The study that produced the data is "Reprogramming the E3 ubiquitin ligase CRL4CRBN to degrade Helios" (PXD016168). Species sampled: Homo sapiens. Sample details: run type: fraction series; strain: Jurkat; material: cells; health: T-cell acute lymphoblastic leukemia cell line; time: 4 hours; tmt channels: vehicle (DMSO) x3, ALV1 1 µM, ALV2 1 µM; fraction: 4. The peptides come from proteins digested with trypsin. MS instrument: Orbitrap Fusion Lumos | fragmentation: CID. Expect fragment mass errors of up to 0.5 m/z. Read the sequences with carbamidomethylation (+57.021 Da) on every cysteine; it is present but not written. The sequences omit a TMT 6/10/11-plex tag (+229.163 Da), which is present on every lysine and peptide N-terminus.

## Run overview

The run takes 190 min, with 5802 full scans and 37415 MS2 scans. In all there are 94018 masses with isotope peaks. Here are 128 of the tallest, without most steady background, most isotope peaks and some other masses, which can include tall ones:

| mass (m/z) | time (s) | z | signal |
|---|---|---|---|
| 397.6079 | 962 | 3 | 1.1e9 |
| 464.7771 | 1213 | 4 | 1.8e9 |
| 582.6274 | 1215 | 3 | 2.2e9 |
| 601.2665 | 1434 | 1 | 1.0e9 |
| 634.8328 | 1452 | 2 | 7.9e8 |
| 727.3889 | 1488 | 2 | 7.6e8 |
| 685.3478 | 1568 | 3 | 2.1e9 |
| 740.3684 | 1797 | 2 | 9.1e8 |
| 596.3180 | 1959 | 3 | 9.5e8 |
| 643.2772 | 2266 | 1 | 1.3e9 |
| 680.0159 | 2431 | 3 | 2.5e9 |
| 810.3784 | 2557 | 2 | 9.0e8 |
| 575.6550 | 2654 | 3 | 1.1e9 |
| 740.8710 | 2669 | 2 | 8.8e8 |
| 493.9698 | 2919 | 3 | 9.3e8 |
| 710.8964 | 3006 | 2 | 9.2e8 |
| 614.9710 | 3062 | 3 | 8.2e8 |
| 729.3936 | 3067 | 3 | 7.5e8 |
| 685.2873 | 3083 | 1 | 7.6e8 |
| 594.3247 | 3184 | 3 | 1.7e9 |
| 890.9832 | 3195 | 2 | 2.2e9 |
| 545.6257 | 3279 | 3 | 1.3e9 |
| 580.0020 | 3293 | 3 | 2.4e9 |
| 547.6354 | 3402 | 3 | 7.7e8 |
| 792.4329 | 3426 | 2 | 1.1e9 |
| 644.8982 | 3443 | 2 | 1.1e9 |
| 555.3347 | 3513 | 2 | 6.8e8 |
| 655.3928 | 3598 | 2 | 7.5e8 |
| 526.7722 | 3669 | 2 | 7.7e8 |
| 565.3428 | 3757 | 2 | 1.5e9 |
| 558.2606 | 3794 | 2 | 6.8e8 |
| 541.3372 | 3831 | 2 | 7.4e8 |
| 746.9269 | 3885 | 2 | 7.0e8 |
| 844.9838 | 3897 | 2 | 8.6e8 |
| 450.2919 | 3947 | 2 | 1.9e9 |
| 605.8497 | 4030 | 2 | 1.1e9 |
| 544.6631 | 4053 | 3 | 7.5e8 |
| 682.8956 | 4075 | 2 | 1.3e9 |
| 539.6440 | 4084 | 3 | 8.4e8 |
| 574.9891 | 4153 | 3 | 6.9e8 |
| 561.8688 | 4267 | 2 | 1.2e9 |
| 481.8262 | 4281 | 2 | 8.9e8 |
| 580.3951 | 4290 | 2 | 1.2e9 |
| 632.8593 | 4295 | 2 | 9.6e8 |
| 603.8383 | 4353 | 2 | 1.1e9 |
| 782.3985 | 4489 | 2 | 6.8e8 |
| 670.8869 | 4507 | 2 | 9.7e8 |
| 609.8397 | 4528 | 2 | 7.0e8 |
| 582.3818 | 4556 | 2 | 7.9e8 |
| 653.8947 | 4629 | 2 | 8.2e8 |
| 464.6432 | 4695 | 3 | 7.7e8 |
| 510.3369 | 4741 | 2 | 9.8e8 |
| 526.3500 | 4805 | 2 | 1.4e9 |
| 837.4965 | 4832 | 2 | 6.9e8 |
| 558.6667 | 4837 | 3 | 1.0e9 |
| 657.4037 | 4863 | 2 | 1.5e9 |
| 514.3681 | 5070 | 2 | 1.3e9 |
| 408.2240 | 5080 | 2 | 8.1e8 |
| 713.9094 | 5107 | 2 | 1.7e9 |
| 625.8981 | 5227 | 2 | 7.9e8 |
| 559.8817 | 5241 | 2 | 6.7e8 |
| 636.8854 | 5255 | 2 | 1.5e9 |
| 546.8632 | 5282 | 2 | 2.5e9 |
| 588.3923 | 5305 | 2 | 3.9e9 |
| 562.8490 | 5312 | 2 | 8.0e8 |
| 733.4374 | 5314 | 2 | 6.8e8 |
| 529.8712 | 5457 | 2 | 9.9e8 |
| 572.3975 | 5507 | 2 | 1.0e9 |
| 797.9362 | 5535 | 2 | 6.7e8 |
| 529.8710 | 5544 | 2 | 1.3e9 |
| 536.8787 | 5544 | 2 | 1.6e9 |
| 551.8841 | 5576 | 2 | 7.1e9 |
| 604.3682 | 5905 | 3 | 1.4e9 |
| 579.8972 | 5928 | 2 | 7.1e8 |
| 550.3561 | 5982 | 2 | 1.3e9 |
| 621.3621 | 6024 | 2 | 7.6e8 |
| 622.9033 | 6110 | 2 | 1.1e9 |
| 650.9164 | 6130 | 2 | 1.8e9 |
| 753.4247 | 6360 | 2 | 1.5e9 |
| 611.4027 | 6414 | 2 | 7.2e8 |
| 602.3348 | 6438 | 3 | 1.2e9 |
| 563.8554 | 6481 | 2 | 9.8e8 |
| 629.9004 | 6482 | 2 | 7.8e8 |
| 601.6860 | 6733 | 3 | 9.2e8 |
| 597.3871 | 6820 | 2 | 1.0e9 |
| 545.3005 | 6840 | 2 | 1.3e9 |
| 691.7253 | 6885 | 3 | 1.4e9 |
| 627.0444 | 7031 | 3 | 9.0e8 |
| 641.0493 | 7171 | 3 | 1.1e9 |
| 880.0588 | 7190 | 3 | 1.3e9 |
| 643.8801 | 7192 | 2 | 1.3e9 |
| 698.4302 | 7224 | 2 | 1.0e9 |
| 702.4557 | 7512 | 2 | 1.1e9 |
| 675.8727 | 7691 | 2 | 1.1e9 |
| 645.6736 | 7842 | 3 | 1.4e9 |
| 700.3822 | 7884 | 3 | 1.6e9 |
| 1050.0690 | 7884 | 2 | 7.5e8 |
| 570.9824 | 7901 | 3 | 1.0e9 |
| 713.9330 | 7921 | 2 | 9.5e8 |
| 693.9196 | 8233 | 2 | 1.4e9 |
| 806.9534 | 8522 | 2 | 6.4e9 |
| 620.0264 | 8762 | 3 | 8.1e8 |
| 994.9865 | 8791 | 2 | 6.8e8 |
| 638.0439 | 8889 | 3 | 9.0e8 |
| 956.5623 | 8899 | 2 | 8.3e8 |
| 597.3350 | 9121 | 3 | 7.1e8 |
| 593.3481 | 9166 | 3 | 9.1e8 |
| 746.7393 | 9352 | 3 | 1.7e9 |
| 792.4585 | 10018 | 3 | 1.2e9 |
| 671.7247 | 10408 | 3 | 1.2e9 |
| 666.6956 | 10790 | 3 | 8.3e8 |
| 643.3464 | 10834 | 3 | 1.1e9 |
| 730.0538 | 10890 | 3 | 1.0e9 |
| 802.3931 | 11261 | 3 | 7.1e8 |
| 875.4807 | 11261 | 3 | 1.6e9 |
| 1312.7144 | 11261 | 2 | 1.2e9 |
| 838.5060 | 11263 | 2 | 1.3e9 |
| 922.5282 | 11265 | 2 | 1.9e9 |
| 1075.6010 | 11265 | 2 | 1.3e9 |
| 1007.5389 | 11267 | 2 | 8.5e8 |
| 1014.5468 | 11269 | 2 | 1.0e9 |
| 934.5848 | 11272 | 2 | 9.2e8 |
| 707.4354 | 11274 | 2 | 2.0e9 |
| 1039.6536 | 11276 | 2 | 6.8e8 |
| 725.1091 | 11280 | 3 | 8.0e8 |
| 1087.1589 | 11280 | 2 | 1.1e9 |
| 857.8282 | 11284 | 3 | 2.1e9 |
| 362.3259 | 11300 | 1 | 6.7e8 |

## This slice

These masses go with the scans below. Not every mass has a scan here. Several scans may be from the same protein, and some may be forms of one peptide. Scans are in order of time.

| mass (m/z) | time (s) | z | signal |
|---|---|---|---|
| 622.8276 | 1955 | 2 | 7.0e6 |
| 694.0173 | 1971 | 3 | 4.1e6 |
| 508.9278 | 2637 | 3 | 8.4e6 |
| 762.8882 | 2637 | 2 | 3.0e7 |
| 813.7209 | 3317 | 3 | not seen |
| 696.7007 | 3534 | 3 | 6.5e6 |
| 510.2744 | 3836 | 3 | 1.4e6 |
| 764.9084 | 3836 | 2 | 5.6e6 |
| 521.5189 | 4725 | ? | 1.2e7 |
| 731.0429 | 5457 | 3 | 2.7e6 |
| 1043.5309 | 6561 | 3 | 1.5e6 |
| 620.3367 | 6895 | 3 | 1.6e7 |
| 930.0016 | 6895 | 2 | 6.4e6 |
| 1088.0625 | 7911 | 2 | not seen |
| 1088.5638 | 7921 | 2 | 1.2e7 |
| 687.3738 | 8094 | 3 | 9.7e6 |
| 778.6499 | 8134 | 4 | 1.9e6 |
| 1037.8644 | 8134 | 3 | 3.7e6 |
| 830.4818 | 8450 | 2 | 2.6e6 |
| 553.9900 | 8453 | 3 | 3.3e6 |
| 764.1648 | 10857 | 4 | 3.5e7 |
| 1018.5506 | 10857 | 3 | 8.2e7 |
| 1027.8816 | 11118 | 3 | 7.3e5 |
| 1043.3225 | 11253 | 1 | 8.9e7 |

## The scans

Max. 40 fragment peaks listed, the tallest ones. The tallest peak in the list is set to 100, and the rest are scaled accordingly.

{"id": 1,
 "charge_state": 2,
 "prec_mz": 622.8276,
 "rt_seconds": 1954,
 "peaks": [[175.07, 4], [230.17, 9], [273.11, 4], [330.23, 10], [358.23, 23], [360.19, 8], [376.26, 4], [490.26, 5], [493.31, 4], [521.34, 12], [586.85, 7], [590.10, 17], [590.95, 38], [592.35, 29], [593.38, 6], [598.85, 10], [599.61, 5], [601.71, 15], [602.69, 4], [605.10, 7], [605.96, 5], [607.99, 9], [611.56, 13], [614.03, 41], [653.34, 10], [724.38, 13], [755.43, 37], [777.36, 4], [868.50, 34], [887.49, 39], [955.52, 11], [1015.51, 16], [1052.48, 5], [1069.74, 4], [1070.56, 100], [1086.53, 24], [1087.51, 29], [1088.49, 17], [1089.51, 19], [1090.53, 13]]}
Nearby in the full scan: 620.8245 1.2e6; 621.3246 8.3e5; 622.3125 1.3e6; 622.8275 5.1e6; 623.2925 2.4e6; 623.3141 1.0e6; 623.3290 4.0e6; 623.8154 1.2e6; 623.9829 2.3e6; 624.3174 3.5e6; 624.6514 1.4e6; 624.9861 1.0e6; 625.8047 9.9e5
Candidate: QYAYLSDR, 99%
Source protein: Transcriptional regulator Kaiso (ZBTB33, Q86T24)
Peak labels: 175.07: y1+; 273.11: y2-NH3+; 330.23: a1+; 358.23: b1+; 360.19: y3-NH3+; 490.26: y4+; 493.31: a2+; 521.34: b2+; 592.35: b3+; 593.38: b3+ 13C; 614.03: prec-H2O++; 653.34: y5+; 724.38: y6+; 755.43: b4+; 868.50: b5+; 887.49: y7+; 955.52: b6+; 1052.48: b7-H2O+; 1070.56: b7+

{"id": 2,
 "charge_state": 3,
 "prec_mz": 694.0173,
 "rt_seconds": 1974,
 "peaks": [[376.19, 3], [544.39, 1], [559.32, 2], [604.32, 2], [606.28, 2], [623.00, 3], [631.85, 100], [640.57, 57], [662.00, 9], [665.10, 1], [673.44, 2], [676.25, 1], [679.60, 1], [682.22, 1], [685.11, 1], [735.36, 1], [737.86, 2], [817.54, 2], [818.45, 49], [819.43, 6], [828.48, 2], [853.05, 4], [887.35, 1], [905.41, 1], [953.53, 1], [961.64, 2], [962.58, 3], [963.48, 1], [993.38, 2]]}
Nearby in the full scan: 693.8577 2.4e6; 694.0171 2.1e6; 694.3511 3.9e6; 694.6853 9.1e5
Candidate: SSSLVDIREEETEGGSR, 90%
Source protein: Alsin (ALS2, Q96Q42)
Peak labels: 604.32: b4+; 606.28: y6+; 623.00: y11-H2O++; 631.85: y11++; 737.86: b11++; 818.45: b6+; 819.43: b6+ 13C; 853.05: b13++; 993.38: y9+

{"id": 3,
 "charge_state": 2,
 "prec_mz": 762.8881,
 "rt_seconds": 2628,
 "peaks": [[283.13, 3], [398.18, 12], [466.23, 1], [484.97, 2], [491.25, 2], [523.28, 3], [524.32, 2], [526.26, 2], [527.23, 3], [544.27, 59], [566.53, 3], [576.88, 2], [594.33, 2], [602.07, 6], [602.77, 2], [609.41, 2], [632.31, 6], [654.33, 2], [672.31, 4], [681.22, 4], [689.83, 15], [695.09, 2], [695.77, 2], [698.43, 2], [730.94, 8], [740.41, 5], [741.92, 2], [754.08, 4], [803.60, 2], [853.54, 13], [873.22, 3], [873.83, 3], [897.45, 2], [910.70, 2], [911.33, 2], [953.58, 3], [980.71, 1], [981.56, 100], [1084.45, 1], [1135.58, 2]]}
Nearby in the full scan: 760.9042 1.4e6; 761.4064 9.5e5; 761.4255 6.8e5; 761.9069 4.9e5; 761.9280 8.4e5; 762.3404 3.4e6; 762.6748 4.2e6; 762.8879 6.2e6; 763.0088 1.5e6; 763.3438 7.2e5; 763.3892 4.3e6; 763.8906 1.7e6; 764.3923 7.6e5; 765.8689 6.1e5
Candidate: IHEMLQPGQDQ, 99%
Source protein: Apolipoprotein L2 (APOL2, Q9BQE5)
Peak labels: 491.25: b6++; 526.26: y5-H2O+; 527.23: y5-NH3+; 544.27: y5+; 609.41: b3+; 654.33: y6-H2O+; 672.31: y6+; 689.83: b10++; 740.41: b4+; 754.08: prec-H2O++; 853.54: b5+; 953.58: a6+; 981.56: b6+

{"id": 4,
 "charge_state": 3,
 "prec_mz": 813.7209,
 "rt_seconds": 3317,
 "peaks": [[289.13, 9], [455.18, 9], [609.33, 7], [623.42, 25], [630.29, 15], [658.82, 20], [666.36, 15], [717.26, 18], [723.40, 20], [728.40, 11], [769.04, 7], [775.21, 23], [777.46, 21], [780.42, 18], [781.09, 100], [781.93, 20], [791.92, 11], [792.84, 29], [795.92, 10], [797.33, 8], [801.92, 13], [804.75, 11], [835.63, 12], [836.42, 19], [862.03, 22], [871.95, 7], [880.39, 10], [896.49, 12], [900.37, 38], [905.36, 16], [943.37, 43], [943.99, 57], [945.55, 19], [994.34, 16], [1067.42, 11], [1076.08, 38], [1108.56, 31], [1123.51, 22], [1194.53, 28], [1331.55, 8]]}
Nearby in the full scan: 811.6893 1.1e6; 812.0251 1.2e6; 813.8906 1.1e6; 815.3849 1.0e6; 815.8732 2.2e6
Candidate: MTTLTPAYHAENYSPEDNR, 99%
Source protein: Glutamine-dependent NAD(+) synthetase (NADSYN1, Q6IA69)
Peak labels: 289.13: y2+; 623.42: b9++; 630.29: y5+; 658.82: b10++; 666.36: y11++; 717.26: y6+; 723.40: b11++; 777.46: b5+; 780.42: b12++; 862.03: b13++; 880.39: y7+; 896.49: b14-H2O++; 905.36: b14++; 945.55: b7+; 994.34: y8+; 1076.08: b17++; 1108.56: b8+; 1123.51: y9+; 1194.53: y10+; 1331.55: y11+

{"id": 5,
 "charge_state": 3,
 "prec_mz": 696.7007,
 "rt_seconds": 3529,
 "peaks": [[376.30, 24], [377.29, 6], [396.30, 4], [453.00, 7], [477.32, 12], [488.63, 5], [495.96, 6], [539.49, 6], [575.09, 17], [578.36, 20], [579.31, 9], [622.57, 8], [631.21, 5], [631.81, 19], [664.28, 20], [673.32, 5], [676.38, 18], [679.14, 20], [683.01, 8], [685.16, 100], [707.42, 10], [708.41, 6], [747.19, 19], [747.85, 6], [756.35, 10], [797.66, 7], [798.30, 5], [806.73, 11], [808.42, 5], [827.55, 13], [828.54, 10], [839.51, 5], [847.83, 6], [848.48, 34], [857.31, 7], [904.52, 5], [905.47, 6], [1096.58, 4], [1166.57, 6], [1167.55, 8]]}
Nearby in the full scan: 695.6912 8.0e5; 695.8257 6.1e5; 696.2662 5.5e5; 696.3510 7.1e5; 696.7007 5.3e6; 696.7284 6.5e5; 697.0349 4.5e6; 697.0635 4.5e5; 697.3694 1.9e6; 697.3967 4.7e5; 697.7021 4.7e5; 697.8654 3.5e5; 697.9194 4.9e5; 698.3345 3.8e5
Candidate: GLEFTSSGSANTETTK, 90%
Source protein: Non-selective voltage-gated ion channel VDAC1 (VDAC1, P21796)
Peak labels: 376.30: y1+; 377.29: y1+ 13C; 477.32: y2+; 495.96: b8-H2O++; 539.49: b9-H2O++; 578.36: y3+; 579.31: y3+ 13C; 631.81: b11-H2O++; 676.38: b4+; 707.42: y4+; 756.35: b13++; 806.73: b14++; 808.42: y5+; 847.83: b15-H2O++; 904.52: y6-H2O+; 905.47: y6-NH3+; 1166.57: b10+

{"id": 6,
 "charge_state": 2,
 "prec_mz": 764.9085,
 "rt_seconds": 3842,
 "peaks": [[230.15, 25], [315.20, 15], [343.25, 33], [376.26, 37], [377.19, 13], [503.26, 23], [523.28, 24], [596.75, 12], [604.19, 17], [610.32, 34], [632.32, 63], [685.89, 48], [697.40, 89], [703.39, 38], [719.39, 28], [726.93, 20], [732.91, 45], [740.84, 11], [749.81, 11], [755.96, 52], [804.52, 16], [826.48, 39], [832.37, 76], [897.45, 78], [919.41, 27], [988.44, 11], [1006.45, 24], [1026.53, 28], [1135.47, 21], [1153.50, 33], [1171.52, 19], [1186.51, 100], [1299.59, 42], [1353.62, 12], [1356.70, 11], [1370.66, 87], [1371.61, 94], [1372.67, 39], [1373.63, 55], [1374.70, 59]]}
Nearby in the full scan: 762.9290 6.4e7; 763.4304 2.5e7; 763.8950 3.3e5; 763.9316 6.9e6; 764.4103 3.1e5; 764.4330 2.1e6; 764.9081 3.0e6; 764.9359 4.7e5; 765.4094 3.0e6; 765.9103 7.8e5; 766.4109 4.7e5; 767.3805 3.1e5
Candidate: LCEAESSFK, 99%
Source protein: Guanine nucleotide exchange factor C9orf72 (C9orf72, Q96LT7)
Peak labels: 315.20: a1+; 343.25: b1+; 376.26: y1+; 377.19: y1+ 13C; 503.26: b2+; 523.28: y2+; 604.19: a3+; 610.32: y3+; 632.32: b3+; 697.40: y4+; 703.39: b4+; 755.96: prec-H2O++; 826.48: y5+; 832.37: b5+; 897.45: y6+; 919.41: b6+; 988.44: b7-H2O+; 1006.45: b7+; 1026.53: y7+; 1135.47: b8-H2O+; 1153.50: b8+; 1186.51: y8+

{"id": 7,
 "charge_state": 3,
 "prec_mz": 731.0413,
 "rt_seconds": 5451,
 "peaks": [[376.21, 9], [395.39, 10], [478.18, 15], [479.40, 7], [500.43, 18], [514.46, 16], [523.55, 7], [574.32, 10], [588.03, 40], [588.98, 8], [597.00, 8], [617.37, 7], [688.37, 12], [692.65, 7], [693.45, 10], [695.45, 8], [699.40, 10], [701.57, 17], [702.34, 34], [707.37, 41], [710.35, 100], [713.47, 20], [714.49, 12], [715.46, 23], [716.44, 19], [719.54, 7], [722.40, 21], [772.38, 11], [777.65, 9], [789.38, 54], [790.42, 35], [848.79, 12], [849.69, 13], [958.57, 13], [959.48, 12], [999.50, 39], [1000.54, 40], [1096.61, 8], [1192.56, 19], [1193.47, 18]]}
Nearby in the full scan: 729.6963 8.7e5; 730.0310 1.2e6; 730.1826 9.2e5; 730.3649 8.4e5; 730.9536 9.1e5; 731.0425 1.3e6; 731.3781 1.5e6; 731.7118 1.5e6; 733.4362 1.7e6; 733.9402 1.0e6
Candidate: SVDAIGGESM[Oxidation]PIPTIDTSR, 90%
Source protein: Poly(A) polymerase gamma (PAPOLG, Q9BWT3)
Peak labels: 395.39: y7++; 478.18: y4+; 500.43: y9++; 514.46: b9-H2O++; 523.55: b9++; 588.03: b10-H2O++; 597.00: b10++; 617.37: y11++; 702.34: b12++; 710.35: y13++; 715.46: b5+; 772.38: b6+; 789.38: y7+; 790.42: y7+ 13C; 958.57: b8+; 999.50: y9+; 1192.56: b10+; 1193.47: b10+ 13C

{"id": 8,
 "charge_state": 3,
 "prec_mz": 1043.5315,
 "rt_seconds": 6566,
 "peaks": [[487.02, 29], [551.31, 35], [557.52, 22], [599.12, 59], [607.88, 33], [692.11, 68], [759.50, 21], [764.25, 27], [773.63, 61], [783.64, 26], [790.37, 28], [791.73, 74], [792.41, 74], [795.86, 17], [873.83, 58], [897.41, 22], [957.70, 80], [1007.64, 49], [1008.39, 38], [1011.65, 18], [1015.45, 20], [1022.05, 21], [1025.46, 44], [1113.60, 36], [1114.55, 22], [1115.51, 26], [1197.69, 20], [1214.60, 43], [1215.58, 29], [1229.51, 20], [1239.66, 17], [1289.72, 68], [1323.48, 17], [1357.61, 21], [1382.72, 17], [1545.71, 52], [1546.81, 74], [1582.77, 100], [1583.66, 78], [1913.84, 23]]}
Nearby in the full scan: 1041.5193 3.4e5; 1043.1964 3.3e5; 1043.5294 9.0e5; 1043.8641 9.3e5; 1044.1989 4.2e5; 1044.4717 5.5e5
Candidate: YHLM[Oxidation]PIITPAYPQQNSTYNVSTSTR via the M+1 peak, 85% or other, 15%
Source protein: Poly(A) polymerase gamma (PAPOLG, Q9BWT3)
Peak labels: 551.31: y5+; 557.52: b7++; 607.88: b8++; 692.11: b10++; 764.25: y7+; 773.63: b11++; 790.37: b4+; 791.73: y14++; 873.83: y15++; 957.70: y17++; 1113.60: b7+; 1114.55: b7+ 13C; 1115.51: y10+; 1214.60: b8+; 1215.58: b8+ 13C; 1229.51: y11+; 1239.66: b19++; 1357.61: y12+; 1382.72: b10+; 1545.71: b11+; 1582.77: y14+; 1583.66: y14+ 13C; 1913.84: y17+

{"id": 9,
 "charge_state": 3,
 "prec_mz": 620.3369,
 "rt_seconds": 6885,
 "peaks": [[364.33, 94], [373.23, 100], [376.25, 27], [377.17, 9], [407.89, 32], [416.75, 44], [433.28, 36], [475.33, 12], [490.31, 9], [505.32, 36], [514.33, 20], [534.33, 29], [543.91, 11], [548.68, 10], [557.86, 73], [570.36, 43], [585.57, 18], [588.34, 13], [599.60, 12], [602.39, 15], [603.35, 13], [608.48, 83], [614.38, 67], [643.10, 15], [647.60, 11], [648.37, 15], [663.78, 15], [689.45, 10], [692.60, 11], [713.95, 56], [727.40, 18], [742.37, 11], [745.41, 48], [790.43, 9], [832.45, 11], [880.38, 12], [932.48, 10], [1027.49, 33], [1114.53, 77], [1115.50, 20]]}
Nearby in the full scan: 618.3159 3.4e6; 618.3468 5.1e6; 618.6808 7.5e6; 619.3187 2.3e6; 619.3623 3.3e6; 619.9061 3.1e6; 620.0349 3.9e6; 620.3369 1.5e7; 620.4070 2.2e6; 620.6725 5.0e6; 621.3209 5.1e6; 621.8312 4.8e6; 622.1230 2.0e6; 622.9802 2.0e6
Candidate: LTFDSSFSPNTGK, 99%
Source protein: Non-selective voltage-gated ion channel VDAC1 (VDAC1, P21796)
Peak labels: 373.23: y5++; 376.25: y1+; 377.17: y1+ 13C; 416.75: y6++; 433.28: y2+; 490.31: y7++; 505.32: b7-H2O++; 514.33: b7++; 534.33: y3+; 557.86: b8++; 614.38: prec-H2O+++; 648.37: y4+; 663.78: b10++; 713.95: b11++; 727.40: y5-H2O+; 742.37: b12++; 745.41: y5+; 832.45: y6+; 880.38: b6+; 1027.49: b7+; 1114.53: b8+; 1115.50: b8+ 13C

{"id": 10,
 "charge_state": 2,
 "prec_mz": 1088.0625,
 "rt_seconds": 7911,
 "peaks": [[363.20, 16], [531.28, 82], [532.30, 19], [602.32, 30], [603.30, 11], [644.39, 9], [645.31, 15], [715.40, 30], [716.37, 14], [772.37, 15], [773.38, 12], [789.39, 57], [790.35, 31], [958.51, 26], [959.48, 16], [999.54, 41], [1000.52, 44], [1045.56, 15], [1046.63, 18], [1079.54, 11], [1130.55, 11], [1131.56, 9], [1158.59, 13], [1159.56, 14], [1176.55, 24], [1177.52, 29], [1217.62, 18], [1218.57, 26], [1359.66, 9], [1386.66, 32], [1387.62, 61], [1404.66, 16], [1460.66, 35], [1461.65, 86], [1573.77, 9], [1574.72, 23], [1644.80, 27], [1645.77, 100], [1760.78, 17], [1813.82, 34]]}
Relative to scan 7, this peptide measures about 15.99 Da lighter. Recurring here: that scan's b5+, b8+, y7+ and y9+. Shifted by that mass: scan 7's b10+ to 1176.55.
Candidate: SVDAIGGESMPIPTIDTSR, 99%
Source protein: Poly(A) polymerase gamma (PAPOLG, Q9BWT3)
Peak labels: 363.20: y3+; 531.28: b3+; 532.30: b3+ 13C; 602.32: b4+; 603.30: b4+ 13C; 715.40: b5+; 716.37: b5+ 13C; 772.37: b6+ or y7-NH3+; 789.39: y7+; 790.35: y7+ 13C; 958.51: b8+; 959.48: b8+ 13C; 999.54: y9+; 1045.56: b9+; 1130.55: y10+; 1131.56: y10+ 13C; 1158.59: b10-H2O+; 1159.56: b10-NH3+; 1176.55: b10+; 1217.62: y11+; 1386.66: b12+; 1460.66: y14+; 1573.77: y15+; 1644.80: y16+

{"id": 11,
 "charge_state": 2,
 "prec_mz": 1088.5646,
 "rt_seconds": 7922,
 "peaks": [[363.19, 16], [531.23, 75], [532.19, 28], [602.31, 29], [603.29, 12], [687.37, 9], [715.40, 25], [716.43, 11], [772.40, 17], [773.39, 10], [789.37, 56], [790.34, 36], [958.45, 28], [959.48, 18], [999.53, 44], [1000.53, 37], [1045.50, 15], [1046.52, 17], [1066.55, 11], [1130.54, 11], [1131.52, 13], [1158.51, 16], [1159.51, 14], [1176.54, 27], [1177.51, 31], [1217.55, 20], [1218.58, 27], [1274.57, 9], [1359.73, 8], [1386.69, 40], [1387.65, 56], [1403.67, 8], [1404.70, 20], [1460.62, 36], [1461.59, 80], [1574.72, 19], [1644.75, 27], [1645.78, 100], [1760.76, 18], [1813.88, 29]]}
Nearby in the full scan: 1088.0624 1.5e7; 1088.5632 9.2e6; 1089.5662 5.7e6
Candidate: SVDAIGGESMPIPTIDTSR via the M+1 peak, 99%
Source protein: Poly(A) polymerase gamma (PAPOLG, Q9BWT3)
Peak labels: 363.19: y3+; 531.23: b3+; 532.19: b3+ 13C; 602.31: b4+; 603.29: b4+ 13C; 687.37: a5+; 715.40: b5+; 716.43: b5+ 13C; 772.40: b6+; 773.39: b6+ 13C; 789.37: y7+; 790.34: y7+ 13C; 958.45: b8+; 959.48: b8+ 13C; 999.53: y9+; 1045.50: b9+; 1130.54: y10+; 1158.51: b10-H2O+; 1159.51: b10-H2O+ 13C; 1176.54: b10+; 1217.55: y11+; 1386.69: b12+; 1403.67: y13+; 1460.62: y14+; 1644.75: y16+

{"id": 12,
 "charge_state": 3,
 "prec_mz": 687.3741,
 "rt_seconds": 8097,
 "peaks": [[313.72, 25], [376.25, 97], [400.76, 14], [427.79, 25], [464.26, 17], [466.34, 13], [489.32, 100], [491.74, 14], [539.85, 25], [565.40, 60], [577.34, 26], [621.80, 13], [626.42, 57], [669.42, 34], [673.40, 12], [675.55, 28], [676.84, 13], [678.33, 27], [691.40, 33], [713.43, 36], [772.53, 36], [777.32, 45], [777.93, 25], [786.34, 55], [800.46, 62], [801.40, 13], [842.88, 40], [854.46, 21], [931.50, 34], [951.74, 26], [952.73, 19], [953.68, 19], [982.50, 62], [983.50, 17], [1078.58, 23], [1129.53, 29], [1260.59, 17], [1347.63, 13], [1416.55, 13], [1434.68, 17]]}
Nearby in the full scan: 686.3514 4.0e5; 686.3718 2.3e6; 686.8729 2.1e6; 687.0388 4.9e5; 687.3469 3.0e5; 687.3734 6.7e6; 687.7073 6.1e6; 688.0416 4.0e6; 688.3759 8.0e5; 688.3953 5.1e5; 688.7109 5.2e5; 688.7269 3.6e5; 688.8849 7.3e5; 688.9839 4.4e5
Candidate: SFINYQFMSSHIK, 99%
Source protein: Transcriptional regulator Kaiso (ZBTB33, Q86T24)
Peak labels: 313.72: y3++; 376.25: y1+; 400.76: y5++; 427.79: b5++; 464.26: b2+; 466.34: y6++; 489.32: y2+; 491.74: b6++; 539.85: y7++; 565.40: b7++; 577.34: b3+; 621.80: b8-H2O++; 626.42: y3+; 673.40: b4-H2O+; 676.84: y9-NH3++ or y9-H2O++; 691.40: b4+; 713.43: y4+; 777.32: b11-H2O++; 786.34: b11++; 800.46: y5+; 801.40: y5+ 13C; 842.88: b12++; 854.46: b5+; 931.50: y6+; 982.50: b6+; 983.50: b6+ 13C; 1078.58: y7+; 1129.53: b7+; 1260.59: b8+; 1347.63: b9+; 1434.68: b10+

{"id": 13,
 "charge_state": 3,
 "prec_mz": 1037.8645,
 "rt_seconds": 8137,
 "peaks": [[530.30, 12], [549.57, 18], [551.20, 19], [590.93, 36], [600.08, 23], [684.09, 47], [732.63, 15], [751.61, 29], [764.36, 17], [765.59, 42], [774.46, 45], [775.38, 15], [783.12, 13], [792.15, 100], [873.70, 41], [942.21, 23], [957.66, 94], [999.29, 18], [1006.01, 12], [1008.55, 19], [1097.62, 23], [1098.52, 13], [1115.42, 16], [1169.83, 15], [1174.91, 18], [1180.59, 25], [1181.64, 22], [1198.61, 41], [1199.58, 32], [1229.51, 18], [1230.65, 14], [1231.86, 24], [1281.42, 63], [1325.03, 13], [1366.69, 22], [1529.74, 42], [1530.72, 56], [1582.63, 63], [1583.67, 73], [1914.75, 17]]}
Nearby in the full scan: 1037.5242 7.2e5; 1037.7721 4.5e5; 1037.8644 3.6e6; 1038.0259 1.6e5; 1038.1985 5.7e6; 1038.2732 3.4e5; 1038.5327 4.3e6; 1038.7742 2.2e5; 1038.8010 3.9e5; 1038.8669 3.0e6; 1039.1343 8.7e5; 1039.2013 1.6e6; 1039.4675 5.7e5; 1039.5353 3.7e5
Candidate: YHLMPIITPAYPQQNSTYNVSTSTR, 99%
Source protein: Poly(A) polymerase gamma (PAPOLG, Q9BWT3)
Peak labels: 530.30: b2+; 549.57: b7++; 551.20: y5+; 600.08: b8++; 684.09: b10++; 764.36: y7+; 765.59: b11++; 774.46: b4+; 775.38: b4+ 13C; 792.15: y14++; 873.70: y15++; 942.21: b14++; 957.66: y17++; 1097.62: b7+; 1098.52: b7+ 13C; 1115.42: y10+; 1169.83: y21++; 1174.91: b18++; 1180.59: b8-H2O+; 1181.64: b8-H2O+ 13C; 1198.61: b8+; 1199.58: b8+ 13C; 1229.51: y11+; 1230.65: y11+ 13C; 1231.86: b19++; 1281.42: b20++; 1325.03: b21++; 1366.69: b10+; 1529.74: b11+; 1582.63: y14+; 1583.67: y14+ 13C

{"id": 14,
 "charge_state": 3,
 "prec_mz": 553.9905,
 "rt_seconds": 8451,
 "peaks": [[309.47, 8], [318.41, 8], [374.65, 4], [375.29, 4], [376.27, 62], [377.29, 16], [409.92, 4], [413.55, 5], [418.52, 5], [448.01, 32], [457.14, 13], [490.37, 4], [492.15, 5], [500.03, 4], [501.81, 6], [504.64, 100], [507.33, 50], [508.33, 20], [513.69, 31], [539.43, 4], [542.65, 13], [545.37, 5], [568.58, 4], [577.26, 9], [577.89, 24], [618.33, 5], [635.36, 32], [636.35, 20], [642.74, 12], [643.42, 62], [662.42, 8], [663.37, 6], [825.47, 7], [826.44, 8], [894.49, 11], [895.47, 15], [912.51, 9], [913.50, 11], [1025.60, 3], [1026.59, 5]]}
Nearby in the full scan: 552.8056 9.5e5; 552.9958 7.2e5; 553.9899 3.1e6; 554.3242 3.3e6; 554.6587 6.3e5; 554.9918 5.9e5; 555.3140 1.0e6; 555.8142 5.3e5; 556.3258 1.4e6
Candidate: GLYVYSLQMK, 99%
Source protein: WD repeat-containing protein 41 (WDR41, Q9HAD4)
Peak labels: 318.41: y3++; 374.65: y4++; 376.27: y1+; 377.29: y1+ 13C; 418.52: y5++; 448.01: b6-H2O++; 457.14: b6++; 490.37: y2-NH3+; 500.03: y6++; 504.64: b7-H2O++; 507.33: y2+; 508.33: y2+ 13C; 513.69: b7++; 545.37: b3-H2O+; 577.26: b8++; 618.33: y3-NH3+; 635.36: y3+; 642.74: b9++; 662.42: b4+; 825.47: b5+; 894.49: b6-H2O+; 912.51: b6+; 1025.60: b7+

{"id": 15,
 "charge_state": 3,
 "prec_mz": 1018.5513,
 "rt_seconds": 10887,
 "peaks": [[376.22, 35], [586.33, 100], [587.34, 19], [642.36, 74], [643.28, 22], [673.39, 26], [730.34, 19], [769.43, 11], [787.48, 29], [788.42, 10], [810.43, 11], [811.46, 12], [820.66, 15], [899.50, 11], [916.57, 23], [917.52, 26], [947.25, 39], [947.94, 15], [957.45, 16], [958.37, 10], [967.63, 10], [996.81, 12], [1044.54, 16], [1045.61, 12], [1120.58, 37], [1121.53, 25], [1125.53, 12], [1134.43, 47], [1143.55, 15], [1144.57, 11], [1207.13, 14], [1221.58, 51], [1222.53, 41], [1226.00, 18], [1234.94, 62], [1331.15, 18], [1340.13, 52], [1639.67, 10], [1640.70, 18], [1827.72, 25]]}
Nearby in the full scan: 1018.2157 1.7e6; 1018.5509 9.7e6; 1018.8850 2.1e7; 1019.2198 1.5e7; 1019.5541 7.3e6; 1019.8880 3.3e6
Candidate: AGGAGVPAFYTPTGYGTLVQEGGSPIK, 99%
Source protein: Succinyl-CoA:3-ketoacid coenzyme A transferase 1, mitochondrial (OXCT1, P55809)
Peak labels: 376.22: y1+; 586.33: y3+; 587.34: y3+ 13C; 642.36: b6+; 643.28: b6+ 13C; 673.39: y4+; 730.34: y5+; 769.43: y6-H2O+; 787.48: y6+; 788.42: y6+ 13C; 810.43: b8+; 811.46: b15-H2O++; 820.66: b15++; 899.50: b17++ or y7-NH3+; 916.57: y7+; 947.25: b18-H2O++; 957.45: b9+; 958.37: b9+ 13C; 967.63: y17++; 1044.54: y8+; 1045.61: y8+ 13C; 1120.58: b10+; 1121.53: b10+ 13C; 1134.43: b21++; 1143.55: y9+; 1144.57: y9+ 13C; 1207.13: y21++; 1221.58: b11+; 1222.53: b11+ 13C; 1234.94: b24++; 1331.15: b26-H2O++ or b26-NH3++; 1340.13: b26++; 1639.67: b15+

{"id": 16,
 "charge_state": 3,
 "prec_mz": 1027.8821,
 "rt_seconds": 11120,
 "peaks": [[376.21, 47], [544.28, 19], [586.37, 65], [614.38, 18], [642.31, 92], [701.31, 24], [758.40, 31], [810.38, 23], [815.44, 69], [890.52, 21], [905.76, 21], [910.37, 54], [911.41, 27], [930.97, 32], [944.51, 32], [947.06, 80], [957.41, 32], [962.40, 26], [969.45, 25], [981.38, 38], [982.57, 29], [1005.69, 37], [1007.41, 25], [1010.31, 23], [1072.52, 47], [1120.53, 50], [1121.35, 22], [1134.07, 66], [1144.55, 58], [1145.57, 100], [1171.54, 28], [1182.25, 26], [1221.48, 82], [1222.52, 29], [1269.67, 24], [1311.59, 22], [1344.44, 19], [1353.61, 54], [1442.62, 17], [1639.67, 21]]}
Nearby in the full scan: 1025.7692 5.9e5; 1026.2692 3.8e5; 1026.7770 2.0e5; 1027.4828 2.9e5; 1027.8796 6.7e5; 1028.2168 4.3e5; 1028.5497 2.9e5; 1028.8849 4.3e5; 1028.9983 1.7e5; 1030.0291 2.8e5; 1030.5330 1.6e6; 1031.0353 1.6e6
Relative to scan 15, this peptide measures about 27.99 Da heavier. Shared peaks include scan 15's b8+, b9+, b10+, b11+, b15+, b21++, y1+ and y3+. Shifted by that mass: scan 15's y4+ to 701.31, y5+ to 758.40, y6+ to 815.44, y7+ to 944.51, y8+ to 1072.52.
Candidate: AGGAGVPAFYTPTGYGTLVQEGGS[Formyl]PIK, 85% or other, 15%
Source protein: Succinyl-CoA:3-ketoacid coenzyme A transferase 1, mitochondrial (OXCT1, P55809)
Peak labels: 376.21: y1+; 586.37: y3+; 614.38: a6+; 642.31: b6+; 701.31: y4+; 758.40: y5+; 810.38: b8+; 815.44: y6+; 890.52: b17-H2O++; 930.97: y16++; 944.51: y7+; 947.06: b18-H2O++; 957.41: b9+; 981.38: y17++; 1005.69: b19++; 1072.52: y8+; 1120.53: b10+; 1121.35: b10+ 13C; 1134.07: b21++; 1171.54: y9+; 1182.25: b23-H2O++; 1221.48: b11+; 1222.52: b11+ 13C; 1353.61: b26++; 1442.62: y12+; 1639.67: b15+

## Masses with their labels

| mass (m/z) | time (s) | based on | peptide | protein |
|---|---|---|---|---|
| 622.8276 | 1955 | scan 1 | QYAYLSDR | ZBTB33 |
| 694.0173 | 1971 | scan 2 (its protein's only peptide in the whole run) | SSSLVDIREEETEGGSR | ALS2 (rests on one peptide) |
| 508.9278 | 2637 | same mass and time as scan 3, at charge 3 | IHEMLQPGQDQ | APOL2 |
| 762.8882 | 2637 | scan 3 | IHEMLQPGQDQ | APOL2 |
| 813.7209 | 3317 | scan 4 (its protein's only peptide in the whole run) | MTTLTPAYHAENYSPEDNR | NADSYN1 (rests on one peptide) |
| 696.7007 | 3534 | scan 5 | GLEFTSSGSANTETTK | VDAC1 |
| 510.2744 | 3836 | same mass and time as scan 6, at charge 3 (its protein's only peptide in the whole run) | LCEAESSFK | C9orf72 (rests on one peptide) |
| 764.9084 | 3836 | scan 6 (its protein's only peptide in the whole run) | LCEAESSFK | C9orf72 (rests on one peptide) |
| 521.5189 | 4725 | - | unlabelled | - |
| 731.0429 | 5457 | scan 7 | SVDAIGGESM[Oxidation]PIPTIDTSR | PAPOLG |
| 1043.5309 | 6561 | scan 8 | YHLM[Oxidation]PIITPAYPQQNSTYNVSTSTR via the M+1 peak | PAPOLG |
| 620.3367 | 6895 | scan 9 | LTFDSSFSPNTGK | VDAC1 |
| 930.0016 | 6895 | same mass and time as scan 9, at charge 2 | LTFDSSFSPNTGK | VDAC1 |
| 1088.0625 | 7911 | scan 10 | SVDAIGGESMPIPTIDTSR | PAPOLG |
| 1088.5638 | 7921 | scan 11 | SVDAIGGESMPIPTIDTSR via the M+1 peak | PAPOLG |
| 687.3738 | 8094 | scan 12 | SFINYQFMSSHIK | ZBTB33 |
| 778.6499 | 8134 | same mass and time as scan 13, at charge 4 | YHLMPIITPAYPQQNSTYNVSTSTR | PAPOLG |
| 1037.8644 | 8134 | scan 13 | YHLMPIITPAYPQQNSTYNVSTSTR | PAPOLG |
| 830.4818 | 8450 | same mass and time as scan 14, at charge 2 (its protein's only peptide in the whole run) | GLYVYSLQMK | WDR41 (rests on one peptide) |
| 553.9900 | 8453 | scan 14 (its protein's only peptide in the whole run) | GLYVYSLQMK | WDR41 (rests on one peptide) |
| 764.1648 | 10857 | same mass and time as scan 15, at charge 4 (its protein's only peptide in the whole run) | AGGAGVPAFYTPTGYGTLVQEGGSPIK | OXCT1 (rests on one peptide) |
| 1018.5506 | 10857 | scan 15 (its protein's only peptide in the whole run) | AGGAGVPAFYTPTGYGTLVQEGGSPIK | OXCT1 (rests on one peptide) |
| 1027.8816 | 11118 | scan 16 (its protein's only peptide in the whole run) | AGGAGVPAFYTPTGYGTLVQEGGS[Formyl]PIK | OXCT1 (rests on one peptide) |
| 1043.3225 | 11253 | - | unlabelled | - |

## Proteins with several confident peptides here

- Scans 1 and 12: 2 peptides of Transcriptional regulator Kaiso (ZBTB33, Q86T24). These scans cover residues 558-570 and 596-603 of its 672 residues.
- Scans 5 and 9: 2 peptides of Non-selective voltage-gated ion channel VDAC1 (VDAC1, P21796). These scans cover residues 38-53 and 97-109 of its 283 residues.
- Scans 7, 8, 10, 11 and 13: 2 peptides of Poly(A) polymerase gamma (PAPOLG, Q9BWT3). These scans cover residues 309-333 and 684-702 of its 736 residues.